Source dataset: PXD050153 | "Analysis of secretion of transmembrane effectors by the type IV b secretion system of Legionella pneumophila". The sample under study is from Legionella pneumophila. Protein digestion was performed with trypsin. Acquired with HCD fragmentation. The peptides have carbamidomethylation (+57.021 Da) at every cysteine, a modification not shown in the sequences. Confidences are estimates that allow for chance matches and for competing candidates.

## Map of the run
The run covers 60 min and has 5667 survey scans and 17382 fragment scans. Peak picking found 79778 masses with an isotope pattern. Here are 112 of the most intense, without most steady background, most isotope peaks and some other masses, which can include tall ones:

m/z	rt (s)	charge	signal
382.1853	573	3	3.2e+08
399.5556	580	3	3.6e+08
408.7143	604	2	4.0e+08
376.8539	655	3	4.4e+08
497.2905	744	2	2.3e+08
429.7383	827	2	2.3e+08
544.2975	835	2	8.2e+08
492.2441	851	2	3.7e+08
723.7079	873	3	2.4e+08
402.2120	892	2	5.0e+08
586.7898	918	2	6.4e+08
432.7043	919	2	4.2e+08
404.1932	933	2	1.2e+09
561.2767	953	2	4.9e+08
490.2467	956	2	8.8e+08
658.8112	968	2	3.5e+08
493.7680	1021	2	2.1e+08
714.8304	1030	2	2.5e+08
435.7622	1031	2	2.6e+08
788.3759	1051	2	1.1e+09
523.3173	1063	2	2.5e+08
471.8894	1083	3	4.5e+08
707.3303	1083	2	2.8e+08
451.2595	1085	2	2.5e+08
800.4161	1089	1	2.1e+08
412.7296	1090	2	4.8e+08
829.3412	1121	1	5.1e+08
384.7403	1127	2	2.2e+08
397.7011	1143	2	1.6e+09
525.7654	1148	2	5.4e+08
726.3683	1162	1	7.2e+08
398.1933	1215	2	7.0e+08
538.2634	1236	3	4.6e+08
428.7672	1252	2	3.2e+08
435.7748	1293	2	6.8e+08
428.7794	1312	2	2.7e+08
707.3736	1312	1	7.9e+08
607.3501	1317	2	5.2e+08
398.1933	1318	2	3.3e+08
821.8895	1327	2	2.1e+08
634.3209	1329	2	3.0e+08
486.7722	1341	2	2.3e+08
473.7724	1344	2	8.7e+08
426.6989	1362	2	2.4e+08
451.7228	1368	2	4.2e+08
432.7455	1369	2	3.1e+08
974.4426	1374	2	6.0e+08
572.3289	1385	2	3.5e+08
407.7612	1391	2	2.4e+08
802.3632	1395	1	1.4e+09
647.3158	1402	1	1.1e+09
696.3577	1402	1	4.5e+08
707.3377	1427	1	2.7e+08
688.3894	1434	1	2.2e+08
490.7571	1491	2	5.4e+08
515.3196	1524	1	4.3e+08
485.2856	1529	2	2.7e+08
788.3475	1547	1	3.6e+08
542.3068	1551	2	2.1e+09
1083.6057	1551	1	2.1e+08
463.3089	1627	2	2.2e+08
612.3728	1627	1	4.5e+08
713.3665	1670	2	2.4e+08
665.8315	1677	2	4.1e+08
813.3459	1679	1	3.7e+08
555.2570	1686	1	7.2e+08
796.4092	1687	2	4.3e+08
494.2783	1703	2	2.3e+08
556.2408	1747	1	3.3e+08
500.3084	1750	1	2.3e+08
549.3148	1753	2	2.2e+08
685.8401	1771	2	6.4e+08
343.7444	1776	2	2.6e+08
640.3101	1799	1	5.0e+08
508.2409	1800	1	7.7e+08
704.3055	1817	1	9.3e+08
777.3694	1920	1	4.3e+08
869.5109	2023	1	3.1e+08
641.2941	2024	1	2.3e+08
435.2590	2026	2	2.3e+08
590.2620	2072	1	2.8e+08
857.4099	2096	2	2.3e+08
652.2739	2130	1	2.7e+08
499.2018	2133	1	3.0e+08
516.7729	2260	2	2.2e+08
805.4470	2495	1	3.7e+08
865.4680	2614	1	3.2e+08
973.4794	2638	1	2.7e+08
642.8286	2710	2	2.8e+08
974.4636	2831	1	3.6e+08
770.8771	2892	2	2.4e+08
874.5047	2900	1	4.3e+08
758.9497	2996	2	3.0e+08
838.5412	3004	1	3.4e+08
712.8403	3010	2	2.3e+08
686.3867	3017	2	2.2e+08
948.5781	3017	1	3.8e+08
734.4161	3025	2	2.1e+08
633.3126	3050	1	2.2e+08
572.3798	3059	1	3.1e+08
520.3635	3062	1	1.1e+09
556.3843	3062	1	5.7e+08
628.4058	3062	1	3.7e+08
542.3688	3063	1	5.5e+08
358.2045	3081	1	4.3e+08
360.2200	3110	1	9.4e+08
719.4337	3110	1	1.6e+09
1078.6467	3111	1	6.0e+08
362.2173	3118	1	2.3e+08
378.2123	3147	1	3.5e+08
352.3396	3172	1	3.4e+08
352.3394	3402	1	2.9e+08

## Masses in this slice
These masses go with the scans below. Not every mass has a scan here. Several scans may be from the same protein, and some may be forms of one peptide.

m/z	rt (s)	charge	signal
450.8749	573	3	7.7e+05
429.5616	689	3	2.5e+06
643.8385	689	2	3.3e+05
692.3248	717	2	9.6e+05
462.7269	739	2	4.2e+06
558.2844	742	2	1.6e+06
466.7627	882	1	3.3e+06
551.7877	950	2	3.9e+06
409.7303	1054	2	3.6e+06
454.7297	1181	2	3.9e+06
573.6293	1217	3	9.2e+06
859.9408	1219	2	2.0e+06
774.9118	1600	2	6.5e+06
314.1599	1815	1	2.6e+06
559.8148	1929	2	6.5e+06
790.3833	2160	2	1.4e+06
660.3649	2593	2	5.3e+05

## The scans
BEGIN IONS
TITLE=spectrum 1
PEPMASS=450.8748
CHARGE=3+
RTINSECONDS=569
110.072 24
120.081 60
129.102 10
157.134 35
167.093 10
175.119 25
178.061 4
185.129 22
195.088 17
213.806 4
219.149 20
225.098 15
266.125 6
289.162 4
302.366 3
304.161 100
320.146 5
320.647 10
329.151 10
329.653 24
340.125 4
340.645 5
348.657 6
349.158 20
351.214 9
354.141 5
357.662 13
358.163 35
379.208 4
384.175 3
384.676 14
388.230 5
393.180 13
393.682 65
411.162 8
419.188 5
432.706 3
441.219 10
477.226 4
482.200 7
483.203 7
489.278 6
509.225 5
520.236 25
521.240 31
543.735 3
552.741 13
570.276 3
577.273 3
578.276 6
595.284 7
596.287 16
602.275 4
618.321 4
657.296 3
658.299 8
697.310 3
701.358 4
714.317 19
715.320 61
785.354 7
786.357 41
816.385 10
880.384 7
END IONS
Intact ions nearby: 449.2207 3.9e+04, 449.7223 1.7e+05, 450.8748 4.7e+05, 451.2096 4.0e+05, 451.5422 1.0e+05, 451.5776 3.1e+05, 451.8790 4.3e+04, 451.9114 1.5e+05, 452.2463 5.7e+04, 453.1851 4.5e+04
Interpretation: FVSHDM(ox)ETVNR
P(correct): 98%
Interpreted peaks: immonium F (120.081) | y1 (175.119) | immonium H (110.072) | a2 (219.149) | y9²⁺ (552.741) | y7-CH4SO (816.385) | y7 (880.384) | b8²⁺ (482.200) | y4 (489.278) | y3 (388.230) | y8²⁺ (509.225) | y10²⁺ (602.275) | y6-CH4SO (701.358) | y8-CH4SO²⁺ (477.226) | y2 (289.162) | y5 (618.321) | y10-CH4SO²⁺ (570.276) | y9-H2O²⁺ (543.735)

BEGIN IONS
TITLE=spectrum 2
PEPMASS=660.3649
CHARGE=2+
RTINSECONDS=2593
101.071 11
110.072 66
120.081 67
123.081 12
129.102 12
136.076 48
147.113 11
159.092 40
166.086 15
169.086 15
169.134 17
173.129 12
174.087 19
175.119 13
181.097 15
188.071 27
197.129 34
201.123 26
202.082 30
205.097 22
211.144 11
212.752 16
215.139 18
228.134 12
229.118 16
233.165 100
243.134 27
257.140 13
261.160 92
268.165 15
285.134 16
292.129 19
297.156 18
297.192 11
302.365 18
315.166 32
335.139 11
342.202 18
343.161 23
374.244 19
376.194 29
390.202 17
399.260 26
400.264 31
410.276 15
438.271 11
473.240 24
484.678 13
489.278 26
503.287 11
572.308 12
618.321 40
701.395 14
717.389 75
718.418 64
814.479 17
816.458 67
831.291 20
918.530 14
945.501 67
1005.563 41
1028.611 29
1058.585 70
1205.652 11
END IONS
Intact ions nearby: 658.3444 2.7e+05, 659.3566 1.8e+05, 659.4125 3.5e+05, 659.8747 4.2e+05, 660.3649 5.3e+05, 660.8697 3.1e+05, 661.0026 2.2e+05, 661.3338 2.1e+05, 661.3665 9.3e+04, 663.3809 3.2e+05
Interpretation: NSLSSIPLFDVK
P(correct): 90%
Interpreted peaks: immonium F (120.081) | y6 (718.418) | y9 (1005.563) | b3 (315.166) | b2 (202.082) | a2 (174.087) | b3-H2O (297.156) | y7-NH3 (814.479) | y8 (918.530) | y1-H2O (129.102) | y1 (147.113) | y9²⁺ (503.287)
Probably co-isolated: IFLEVVELGGSR, 2+, precursor 659.87. Ions: y1 (175.119) | b2 (261.160) | b3 (374.244) | y4 (376.194) | y5 (489.278) | y6 (618.321) | y7 (717.389) | y8 (816.458) | y9 (945.501) | y10 (1058.585) | y11 (1205.652)

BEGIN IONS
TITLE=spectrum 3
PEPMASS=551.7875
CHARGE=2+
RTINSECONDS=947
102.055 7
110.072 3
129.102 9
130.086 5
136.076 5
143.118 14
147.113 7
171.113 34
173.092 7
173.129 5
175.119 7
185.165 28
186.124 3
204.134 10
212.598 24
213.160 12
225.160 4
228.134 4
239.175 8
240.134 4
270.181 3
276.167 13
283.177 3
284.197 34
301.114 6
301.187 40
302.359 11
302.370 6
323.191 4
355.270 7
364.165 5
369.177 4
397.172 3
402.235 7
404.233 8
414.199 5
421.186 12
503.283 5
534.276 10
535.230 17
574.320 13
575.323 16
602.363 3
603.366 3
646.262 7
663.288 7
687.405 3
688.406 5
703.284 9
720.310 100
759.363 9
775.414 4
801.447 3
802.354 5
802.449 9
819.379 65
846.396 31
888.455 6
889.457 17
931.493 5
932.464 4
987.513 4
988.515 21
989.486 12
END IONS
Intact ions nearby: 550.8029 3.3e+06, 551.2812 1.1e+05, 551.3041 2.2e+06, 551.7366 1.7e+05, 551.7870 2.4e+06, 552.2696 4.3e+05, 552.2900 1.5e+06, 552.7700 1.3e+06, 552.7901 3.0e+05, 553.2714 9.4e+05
Interpretation: LGIVGQNGCGK
P(correct): 99%
Interpreted peaks: y7 (720.310) | y8 (819.379) | b3 (284.197) | b2 (171.113) | internal-IV-CO (185.165) | y5 (535.230) | a2 (143.118) | y4 (421.186) | y10 (989.486) | internal-IV (213.160) | y2 (204.134) | y1-H2O (129.102) | y7-NH3 (703.284) | y1 (147.113) | y6 (663.288) | y6-NH3 (646.262) | y3 (364.165) | y1-NH3 (130.086) | y8-NH3 (802.354) | y9 (932.464) | internal-GIV (270.181) | y2-H2O (186.124)
Probably co-isolated: IGENLATTPGK, 2+, precursor 550.80. Ions: y3 (301.187) | y4 (402.235) | b4 (414.199) | y5 (503.283) | y6 (574.320) | y7 (687.405) | y8 (801.447) | y10 (987.513)

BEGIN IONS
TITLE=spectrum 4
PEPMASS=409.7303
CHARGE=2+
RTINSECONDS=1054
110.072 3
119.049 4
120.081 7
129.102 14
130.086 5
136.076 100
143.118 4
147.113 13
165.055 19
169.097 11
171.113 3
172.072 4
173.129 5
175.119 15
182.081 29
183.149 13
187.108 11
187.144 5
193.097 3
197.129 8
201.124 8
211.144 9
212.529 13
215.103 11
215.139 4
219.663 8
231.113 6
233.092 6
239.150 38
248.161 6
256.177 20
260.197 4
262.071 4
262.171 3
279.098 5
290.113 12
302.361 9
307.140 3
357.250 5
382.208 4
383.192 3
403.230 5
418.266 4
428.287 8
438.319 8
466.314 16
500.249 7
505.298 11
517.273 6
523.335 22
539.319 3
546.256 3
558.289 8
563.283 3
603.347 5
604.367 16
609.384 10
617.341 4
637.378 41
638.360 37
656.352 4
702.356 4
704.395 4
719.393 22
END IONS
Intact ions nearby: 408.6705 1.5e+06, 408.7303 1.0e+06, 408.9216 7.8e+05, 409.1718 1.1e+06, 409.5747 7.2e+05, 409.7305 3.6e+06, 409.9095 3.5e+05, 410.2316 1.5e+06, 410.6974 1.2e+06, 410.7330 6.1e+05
Interpretation: VRPLGNY
P(correct): 95%
Interpreted peaks: immonium Y (136.076) | b6 (637.378) | b2-NH3 (239.150) | y1 (182.081) | b5 (523.335) | b2 (256.177) | b4 (466.314) | internal-PL-CO (183.149) | a6 (609.384) | internal-PL (211.144) | a4 (438.319) | y2-NH3 (279.098) | internal-GN (172.072) | y6-NH3 (702.356) | internal-PLGN (382.208) | internal-LG-CO (143.118) | internal-LG (171.113) | y5 (563.283) | y5-NH3 (546.256) | b5²⁺ (262.171)

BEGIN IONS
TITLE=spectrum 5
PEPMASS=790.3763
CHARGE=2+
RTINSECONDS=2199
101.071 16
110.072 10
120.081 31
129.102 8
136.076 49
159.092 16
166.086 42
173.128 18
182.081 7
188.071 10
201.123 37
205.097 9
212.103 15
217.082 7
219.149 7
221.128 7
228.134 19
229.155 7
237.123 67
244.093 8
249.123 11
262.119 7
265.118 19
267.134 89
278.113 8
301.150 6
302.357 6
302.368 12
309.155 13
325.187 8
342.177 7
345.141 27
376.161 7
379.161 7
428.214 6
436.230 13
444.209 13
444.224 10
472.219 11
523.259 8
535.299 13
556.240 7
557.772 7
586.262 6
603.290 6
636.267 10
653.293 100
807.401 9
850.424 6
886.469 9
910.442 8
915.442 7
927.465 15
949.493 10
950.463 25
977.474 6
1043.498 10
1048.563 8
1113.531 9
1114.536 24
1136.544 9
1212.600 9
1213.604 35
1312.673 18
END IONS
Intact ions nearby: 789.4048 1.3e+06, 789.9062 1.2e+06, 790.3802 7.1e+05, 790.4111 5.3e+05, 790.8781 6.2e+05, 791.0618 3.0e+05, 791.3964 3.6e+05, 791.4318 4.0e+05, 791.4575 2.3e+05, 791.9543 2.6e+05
Interpretation: SEQVWPSDKPM(ox)IF
P(correct): 99%
Interpreted peaks: y1 (166.086) | immonium F (120.081) | b3 (345.141) | y8 (950.463) | immonium W (159.092) | immonium Q (101.071) | b4 (444.209) | y9 (1136.544) | y8-CH4SO (886.469) | y4 (523.259) | b2 (217.082)

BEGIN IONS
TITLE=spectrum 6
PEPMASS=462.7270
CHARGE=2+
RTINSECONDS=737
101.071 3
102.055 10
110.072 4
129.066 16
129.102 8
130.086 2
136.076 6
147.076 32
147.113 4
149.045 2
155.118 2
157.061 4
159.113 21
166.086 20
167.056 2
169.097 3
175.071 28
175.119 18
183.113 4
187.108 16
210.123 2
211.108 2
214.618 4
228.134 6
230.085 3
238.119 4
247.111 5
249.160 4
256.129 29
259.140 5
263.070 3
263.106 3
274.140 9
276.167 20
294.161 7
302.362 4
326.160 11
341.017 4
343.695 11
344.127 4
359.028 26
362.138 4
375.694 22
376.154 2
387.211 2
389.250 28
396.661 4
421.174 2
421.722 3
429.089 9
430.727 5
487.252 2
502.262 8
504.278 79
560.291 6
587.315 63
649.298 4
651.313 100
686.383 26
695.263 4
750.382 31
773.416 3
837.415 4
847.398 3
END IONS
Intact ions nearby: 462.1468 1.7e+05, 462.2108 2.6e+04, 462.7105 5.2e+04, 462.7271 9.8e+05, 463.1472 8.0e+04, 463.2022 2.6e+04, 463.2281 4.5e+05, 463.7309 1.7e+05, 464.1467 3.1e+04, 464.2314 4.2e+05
Interpretation: SSVM(ox)DITR
P(correct): 99%
Interpreted peaks: y5 (651.313) | y4 (504.278) | y5-CH4SO (587.315) | a2 (147.076) | y6 (750.382) | b3-H2O (256.129) | b2 (175.071) | y3 (389.250) | y6-CH4SO (686.383) | y6²⁺ (375.694) | internal-SV-CO (159.113) | y2 (276.167) | y1 (175.119) | internal-SV (187.108) | y5²⁺ (326.160) | y6-CH4SO²⁺ (343.695) | b3 (274.140) | y5-CH4SO²⁺ (294.161) | internal-VM(ox) (247.111) | p-CH4SO²⁺ (430.727) | y2-NH3 (259.140) | internal-VM(ox)D (362.138) | b2-H2O (157.061) | y7 (837.415) | internal-M(ox)D (263.070) | y7-CH4SO (773.416) | internal-SV-H2O (169.097) | b4 (421.174) | y4-NH3 (487.252) | internal-M(ox)DI (376.154)

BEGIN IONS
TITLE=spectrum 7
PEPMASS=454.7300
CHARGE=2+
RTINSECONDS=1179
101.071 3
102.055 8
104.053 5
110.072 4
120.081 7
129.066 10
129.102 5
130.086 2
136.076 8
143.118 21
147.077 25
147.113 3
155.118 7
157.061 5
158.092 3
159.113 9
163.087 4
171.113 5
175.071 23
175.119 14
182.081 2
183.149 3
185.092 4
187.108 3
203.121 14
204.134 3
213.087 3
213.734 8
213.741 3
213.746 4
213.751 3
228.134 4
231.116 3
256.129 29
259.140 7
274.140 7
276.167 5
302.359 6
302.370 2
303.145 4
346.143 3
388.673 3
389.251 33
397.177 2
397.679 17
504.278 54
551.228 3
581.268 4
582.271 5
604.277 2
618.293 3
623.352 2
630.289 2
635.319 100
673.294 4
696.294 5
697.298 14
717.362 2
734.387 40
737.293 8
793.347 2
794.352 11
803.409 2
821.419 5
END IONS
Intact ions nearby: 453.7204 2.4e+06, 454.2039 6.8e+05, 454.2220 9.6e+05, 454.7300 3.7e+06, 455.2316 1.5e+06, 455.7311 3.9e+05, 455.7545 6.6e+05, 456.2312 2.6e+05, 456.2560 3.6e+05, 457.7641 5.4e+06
Compared with scan 6, this peptide measures about 15.99 Da lighter. Recurring here: that scan's b2, b3, y1, y2, y3 and y4. Shifted by that mass: scan 6's y5 to 635.319, y6 to 734.387, y7 to 821.419.
Interpretation: SSVMDITR
P(correct): 99%
Interpreted peaks: y5 (635.319) | y4 (504.278) | y6 (734.387) | y3 (389.251) | b3-H2O (256.129) | a2 (147.077) | b2 (175.071) | internal-VM-CO (203.121) | y1 (175.119) | internal-SV-CO (159.113) | b3 (274.140) | y2-NH3 (259.140) | y7 (821.419) | b2-H2O (157.061) | y2 (276.167) | immonium M (104.053) | internal-SV (187.108) | y1-NH3 (158.092) | internal-VMD (346.143) | y5-NH3 (618.293) | internal-VM (231.116) | y6-NH3 (717.362) | y7-H2O (803.409)

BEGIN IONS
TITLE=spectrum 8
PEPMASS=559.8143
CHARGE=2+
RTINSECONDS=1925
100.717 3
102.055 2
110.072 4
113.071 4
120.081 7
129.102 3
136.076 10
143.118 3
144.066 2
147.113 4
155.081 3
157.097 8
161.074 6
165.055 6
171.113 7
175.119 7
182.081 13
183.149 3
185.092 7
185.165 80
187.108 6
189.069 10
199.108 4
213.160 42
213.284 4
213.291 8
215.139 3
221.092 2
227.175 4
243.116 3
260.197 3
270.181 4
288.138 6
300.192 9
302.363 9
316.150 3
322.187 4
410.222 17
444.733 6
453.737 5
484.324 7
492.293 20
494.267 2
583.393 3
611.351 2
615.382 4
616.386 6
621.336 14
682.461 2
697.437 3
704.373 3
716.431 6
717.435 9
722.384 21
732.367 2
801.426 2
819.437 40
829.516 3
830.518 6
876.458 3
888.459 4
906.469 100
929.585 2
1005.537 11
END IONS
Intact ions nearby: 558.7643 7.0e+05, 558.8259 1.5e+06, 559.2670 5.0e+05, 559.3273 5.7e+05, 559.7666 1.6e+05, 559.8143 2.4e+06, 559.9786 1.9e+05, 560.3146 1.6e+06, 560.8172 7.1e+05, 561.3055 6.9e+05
Interpretation: IVSPTEGLFR
P(correct): 99%
Interpreted peaks: y8 (906.469) | a2 (185.165) | b2 (213.160) | y7 (819.437) | y6 (722.384) | y4 (492.293) | y7²⁺ (410.222) | y5 (621.336) | y9 (1005.537) | b3 (300.192) | internal-SP-CO (157.097) | internal-GL (171.113) | internal-SP (185.092) | y1 (175.119) | immonium F (120.081) | internal-VS (187.108) | y8-H2O²⁺ (444.733) | y8²⁺ (453.737) | y8-H2O (888.459) | y2 (322.187) | internal-PT (199.108) | internal-GL-CO (143.118) | y6-H2O (704.373) | y7-H2O (801.426) | immonium E (102.055) | y9-H2O²⁺ (494.267)
Probably co-isolated: GMVLTGGGALLK, 2+, precursor 558.83. Ions: y1 (147.113) | b2 (189.069) | y2 (260.197) | b3 (288.138) | y7 (615.382) | y8 (716.431) | y9 (829.516)

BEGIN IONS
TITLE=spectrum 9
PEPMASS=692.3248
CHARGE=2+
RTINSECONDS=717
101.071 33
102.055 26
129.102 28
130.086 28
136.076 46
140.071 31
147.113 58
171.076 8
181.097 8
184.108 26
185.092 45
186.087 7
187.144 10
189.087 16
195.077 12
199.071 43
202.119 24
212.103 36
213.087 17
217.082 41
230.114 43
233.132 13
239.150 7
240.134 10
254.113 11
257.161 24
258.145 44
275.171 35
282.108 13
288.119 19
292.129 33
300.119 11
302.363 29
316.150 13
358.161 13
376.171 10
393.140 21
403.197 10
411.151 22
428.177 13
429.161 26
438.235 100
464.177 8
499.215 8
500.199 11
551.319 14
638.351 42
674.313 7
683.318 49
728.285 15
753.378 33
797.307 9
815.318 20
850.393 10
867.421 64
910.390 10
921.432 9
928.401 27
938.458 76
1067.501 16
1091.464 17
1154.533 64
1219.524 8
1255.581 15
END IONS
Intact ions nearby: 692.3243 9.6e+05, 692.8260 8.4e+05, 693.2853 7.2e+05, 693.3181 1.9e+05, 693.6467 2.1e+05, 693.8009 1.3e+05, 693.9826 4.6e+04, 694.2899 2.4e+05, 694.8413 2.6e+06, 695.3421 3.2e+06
Interpretation: QTSEANDSIYQK
P(correct): 99%
Interpreted peaks: y3 (438.235) | y8 (938.458) | y10 (1154.533) | y7 (867.421) | y1 (147.113) | p-H2O²⁺ (683.318) | immonium Y (136.076) | y2-NH3 (258.145) | internal-SE-H2O (199.071) | b2 (230.114) | y5 (638.351) | internal-SE (217.082) | b2-H2O (212.103) | y2 (275.171) | a1 (101.071) | y6 (753.378) | internal-YQ (292.129) | y1-H2O (129.102) | y1-NH3 (130.086) | b9-H2O (928.401) | immonium E (102.055) | b4-NH3 (429.161) | y2-H2O (257.161) | a2 (202.119) | b8-H2O (815.318) | internal-SEA (288.119) | b2-NH3 (213.087) | b10-H2O (1091.464) | y9 (1067.501) | internal-TS (189.087) | y11 (1255.581) | b7-H2O (728.285) | y4 (551.319) | internal-DSI (316.150) | b4-H2O (428.177) | b3-NH3 (300.119) | b5-NH3 (500.199) | y7-NH3 (850.393) | y8-NH3 (921.432) | b11-H2O (1219.524) | internal-TS-H2O (171.076) | b5-H2O (499.215) | internal-AN (186.087)

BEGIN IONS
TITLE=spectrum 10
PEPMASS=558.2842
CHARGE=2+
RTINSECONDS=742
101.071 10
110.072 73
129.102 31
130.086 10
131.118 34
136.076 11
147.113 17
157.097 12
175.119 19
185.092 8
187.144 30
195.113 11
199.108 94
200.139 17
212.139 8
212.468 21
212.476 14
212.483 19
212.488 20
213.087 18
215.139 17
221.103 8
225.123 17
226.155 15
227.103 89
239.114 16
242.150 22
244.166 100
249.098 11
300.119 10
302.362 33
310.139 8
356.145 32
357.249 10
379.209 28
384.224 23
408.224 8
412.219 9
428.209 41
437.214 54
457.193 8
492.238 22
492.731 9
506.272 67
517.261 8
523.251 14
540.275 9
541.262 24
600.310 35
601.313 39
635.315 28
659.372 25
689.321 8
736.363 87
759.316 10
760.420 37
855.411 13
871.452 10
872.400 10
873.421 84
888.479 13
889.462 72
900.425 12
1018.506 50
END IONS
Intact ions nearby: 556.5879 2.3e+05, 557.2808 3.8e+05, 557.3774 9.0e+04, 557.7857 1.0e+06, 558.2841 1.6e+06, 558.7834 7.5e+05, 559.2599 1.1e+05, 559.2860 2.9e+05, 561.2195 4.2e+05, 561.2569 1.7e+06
Interpretation: PEETSTNLPK
P(correct): 99%
Interpreted peaks: y2 (244.166) | a2 (199.108) | b2 (227.103) | y8 (889.462) | y9 (1018.506) | y7 (760.420) | b3 (356.145) | y1-H2O (129.102) | y6 (659.372) | y1 (147.113) | y2-H2O (226.155) | b8 (872.400) | y1-NH3 (130.086) | y8-H2O (871.452) | y3 (357.249) | b7 (759.316) | b4 (457.193)

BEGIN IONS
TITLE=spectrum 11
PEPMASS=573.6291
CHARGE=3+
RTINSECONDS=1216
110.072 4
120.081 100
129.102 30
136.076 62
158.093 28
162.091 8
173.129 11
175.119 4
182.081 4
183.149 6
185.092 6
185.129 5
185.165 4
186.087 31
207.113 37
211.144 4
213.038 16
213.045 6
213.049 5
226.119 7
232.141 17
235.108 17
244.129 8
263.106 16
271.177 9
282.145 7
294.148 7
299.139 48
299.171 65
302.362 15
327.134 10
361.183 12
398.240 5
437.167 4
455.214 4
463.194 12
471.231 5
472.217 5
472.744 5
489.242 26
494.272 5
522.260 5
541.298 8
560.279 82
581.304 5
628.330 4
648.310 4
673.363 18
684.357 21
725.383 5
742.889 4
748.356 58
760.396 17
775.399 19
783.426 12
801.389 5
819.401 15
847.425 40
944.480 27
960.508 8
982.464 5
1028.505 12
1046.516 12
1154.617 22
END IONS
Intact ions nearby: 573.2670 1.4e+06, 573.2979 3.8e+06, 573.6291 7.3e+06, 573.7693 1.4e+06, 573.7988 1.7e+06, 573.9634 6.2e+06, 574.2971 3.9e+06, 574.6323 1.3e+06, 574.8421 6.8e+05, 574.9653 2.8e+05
Interpretation: FSSDKPLPSSIAQEGR
P(correct): 99%
Interpreted peaks: immonium F (120.081) | y5 (560.279) | y8 (847.425) | a2 (207.113) | y1-NH3 (158.093) | y9 (944.480) | y4 (489.242) | y11 (1154.617) | b7 (775.399) | y6 (673.363) | y2 (232.141) | y7 (760.396) | b2 (235.108) | b10-H2O (1028.505) | y3 (361.183) | b10 (1046.516) | internal-DK (244.129) | a3 (294.148) | internal-PL-CO (183.149) | internal-PS (185.092) | y4-NH3 (472.217) | y4-H2O (471.231) | internal-IA (185.129) | y9²⁺ (472.744) | internal-PL (211.144) | y14²⁺ (742.889) | y1 (175.119) | b4 (437.167)
Probably co-isolated: NAIVPEVEM(ox)K, 2+, precursor 573.30. Ions: b2 (186.087) | b3 (299.171) | b4 (398.240) | y4 (522.260) | y6 (748.356) | y8 (960.508)

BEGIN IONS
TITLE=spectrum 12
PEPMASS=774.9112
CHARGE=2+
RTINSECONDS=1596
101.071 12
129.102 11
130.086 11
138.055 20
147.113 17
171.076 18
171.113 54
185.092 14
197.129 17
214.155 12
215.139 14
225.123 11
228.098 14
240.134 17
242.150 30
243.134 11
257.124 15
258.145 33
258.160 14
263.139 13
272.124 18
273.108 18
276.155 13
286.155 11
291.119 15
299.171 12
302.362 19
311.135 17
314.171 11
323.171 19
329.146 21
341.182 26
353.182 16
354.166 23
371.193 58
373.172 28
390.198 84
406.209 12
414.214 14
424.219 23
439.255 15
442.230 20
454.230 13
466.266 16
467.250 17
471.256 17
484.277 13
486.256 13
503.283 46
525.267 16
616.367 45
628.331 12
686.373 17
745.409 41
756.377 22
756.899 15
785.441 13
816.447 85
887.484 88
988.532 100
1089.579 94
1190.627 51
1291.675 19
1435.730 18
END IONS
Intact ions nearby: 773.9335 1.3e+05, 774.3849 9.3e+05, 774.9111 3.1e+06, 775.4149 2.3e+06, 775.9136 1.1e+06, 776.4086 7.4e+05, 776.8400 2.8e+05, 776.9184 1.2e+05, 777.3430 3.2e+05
Interpretation: IGSTTTTAAELINEK
P(correct): 99%
Interpreted peaks: y9 (988.532) | y10 (1089.579) | y8 (887.484) | y7 (816.447) | y3 (390.198) | b2 (171.113) | y11 (1190.627) | y4 (503.283) | y5 (616.367) | y6 (745.409) | b3 (258.145) | y3-NH3 (373.172) | b4-H2O (341.182) | b5-H2O (442.230) | y12 (1291.675) | y14 (1435.730) | internal-AAE (272.124) | y1 (147.113) | b3-H2O (240.134) | internal-EL-CO (215.139) | y2 (276.155) | y4-NH3 (486.256) | internal-AEL (314.171) | internal-EL (243.134) | y1-NH3 (130.086) | y1-H2O (129.102) | internal-EL-H2O (225.123)

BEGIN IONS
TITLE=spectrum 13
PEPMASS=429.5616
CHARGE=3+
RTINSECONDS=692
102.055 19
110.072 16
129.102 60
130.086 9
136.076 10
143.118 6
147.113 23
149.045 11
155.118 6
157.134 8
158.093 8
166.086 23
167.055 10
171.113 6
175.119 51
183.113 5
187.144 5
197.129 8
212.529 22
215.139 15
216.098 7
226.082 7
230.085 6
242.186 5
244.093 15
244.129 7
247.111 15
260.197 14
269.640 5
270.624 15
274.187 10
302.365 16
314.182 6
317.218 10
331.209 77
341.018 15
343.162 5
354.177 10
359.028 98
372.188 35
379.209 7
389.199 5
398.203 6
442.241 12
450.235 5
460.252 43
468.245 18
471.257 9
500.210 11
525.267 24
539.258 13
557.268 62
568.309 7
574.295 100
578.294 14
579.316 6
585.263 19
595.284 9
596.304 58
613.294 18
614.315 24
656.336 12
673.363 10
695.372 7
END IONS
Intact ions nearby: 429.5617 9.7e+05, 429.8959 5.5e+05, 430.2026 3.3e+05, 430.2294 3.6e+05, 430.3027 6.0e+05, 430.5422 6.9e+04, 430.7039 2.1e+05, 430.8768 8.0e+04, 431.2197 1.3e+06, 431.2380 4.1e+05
Interpretation: ELKDGAVNEGVR
P(correct): 99%
Interpreted peaks: y5 (574.295) | y3 (331.209) | y5-NH3 (557.268) | b6-H2O (596.304) | y1 (175.119) | y4 (460.252) | internal-KDGA (372.188) | b5-H2O (525.267) | b6 (614.315) | a1 (102.055) | b4-H2O (468.245) | internal-NE (244.093) | a2 (215.139) | y4-H2O (442.241) | y6-NH3 (656.336) | y6 (673.363) | y2 (274.187) | y1-NH3 (158.093) | internal-KD (244.129) | internal-NE-H2O (226.082) | b7-H2O (695.372) | internal-NE-CO (216.098) | y11²⁺ (579.316) | internal-AV-CO (143.118) | y3-NH3 (314.182) | internal-AV (171.113) | internal-LK (242.186) | internal-VNE (343.162)

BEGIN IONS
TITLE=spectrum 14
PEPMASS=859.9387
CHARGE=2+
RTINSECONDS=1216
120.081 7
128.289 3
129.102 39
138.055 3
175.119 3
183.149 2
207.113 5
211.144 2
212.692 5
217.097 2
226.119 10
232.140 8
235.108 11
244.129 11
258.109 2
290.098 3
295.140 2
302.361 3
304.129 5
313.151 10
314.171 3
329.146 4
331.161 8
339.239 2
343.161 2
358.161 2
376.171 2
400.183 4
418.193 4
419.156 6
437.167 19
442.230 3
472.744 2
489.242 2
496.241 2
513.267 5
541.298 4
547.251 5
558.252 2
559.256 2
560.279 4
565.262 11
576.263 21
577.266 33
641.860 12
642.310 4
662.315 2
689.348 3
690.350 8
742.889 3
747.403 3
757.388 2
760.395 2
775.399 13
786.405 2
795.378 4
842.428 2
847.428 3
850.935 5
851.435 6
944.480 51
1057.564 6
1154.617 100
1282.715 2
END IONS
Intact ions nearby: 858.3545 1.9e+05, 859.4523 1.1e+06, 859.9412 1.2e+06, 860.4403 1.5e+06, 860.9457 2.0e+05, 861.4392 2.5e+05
Same neutral mass as scan 11, at another charge and at about the same time. The peaks in common include that scan's y4, y5, y7, y8, y9, y9²⁺, y11 and y14²⁺.
Interpretation: FSSDKPLPSSIAQEGR
P(correct): 99%
Interpreted peaks: y11 (1154.617) | y9 (944.480) | b4 (437.167) | b7 (775.399) | y12²⁺ (641.860) | b2 (235.108) | internal-DK (244.129) | b5 (565.262) | internal-SDK-H2O (313.151) | internal-SDK (331.161) | y2 (232.140) | immonium F (120.081) | p-H2O²⁺+i (851.435) | y10 (1057.564) | b4-H2O (419.156) | b3-H2O (304.129) | p-H2O²⁺ (850.935) | b5-H2O (547.251) | a2 (207.113) | internal-AQE (329.146) | y5 (560.279) | internal-SSDK (418.193) | internal-IAQE (442.230) | y14²⁺ (742.889) | y8 (847.428) | a7 (747.403) | internal-SSD (290.098) | y1 (175.119) | internal-QE (258.109) | y15²⁺ (786.405) | y4 (489.242) | y12 (1282.715) | internal-PL (211.144) | b6 (662.315) | internal-PL-CO (183.149) | b7-H2O (757.388) | b2-H2O (217.097) | y7 (760.395) | internal-KPL (339.239) | y9²⁺ (472.744)

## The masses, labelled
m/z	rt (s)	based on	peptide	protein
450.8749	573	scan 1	FVSHDM(ox)ETVNR	Polysaccharide ABC transporter, ATP binding protein (Q5ZXF8)
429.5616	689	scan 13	ELKDGAVNEGVR	Polysaccharide ABC transporter, ATP binding protein (Q5ZXF8)
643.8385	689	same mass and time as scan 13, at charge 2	ELKDGAVNEGVR	Polysaccharide ABC transporter, ATP binding protein (Q5ZXF8)
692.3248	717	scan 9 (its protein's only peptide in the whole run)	QTSEANDSIYQK	DUF3141 domain-containing protein (A0AAN5TBN3) (rests on one peptide)
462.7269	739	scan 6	SSVM(ox)DITR	Polysaccharide ABC transporter, ATP binding protein (Q5ZXF8)
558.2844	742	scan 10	PEETSTNLPK	Iron-containing redox enzyme family protein (A0AAP3HDT6)
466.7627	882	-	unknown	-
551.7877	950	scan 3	LGIVGQNGCGK	Polysaccharide ABC transporter, ATP binding protein (Q5ZXF8)
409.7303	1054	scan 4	VRPLGNY	Polysaccharide ABC transporter, ATP binding protein (Q5ZXF8)
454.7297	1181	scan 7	SSVMDITR	Polysaccharide ABC transporter, ATP binding protein (Q5ZXF8)
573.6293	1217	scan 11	FSSDKPLPSSIAQEGR	Polysaccharide ABC transporter, ATP binding protein (Q5ZXF8)
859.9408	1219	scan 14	FSSDKPLPSSIAQEGR	Polysaccharide ABC transporter, ATP binding protein (Q5ZXF8)
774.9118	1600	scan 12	IGSTTTTAAELINEK	Polysaccharide ABC transporter, ATP binding protein (Q5ZXF8)
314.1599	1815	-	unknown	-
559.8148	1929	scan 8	IVSPTEGLFR	Polysaccharide ABC transporter, ATP binding protein (Q5ZXF8)
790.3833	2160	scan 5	SEQVWPSDKPM(ox)IF	Polysaccharide ABC transporter, ATP binding protein (Q5ZXF8)
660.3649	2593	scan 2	NSLSSIPLFDVK	Iron-containing redox enzyme family protein (A0AAP3HDT6)

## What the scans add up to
- Scans 1, 3, 4, 5, 6, 7, 8, 11, 12, 13 and 14: 9 peptides of Polysaccharide ABC transporter, ATP binding protein (lpg0773, Q5ZXF8). These scans cover residues 16-30, 46-61, 93-103, 113-122, 239-249, 276-283, 294-306, 377-383 and 424-435 of its 474 residues.
- Scans 2 and 10: 2 peptides of Iron-containing redox enzyme family protein (O6C86_10440, A0AAP3HDT6). These scans cover residues 2-11 and 26-37 of its 231 residues.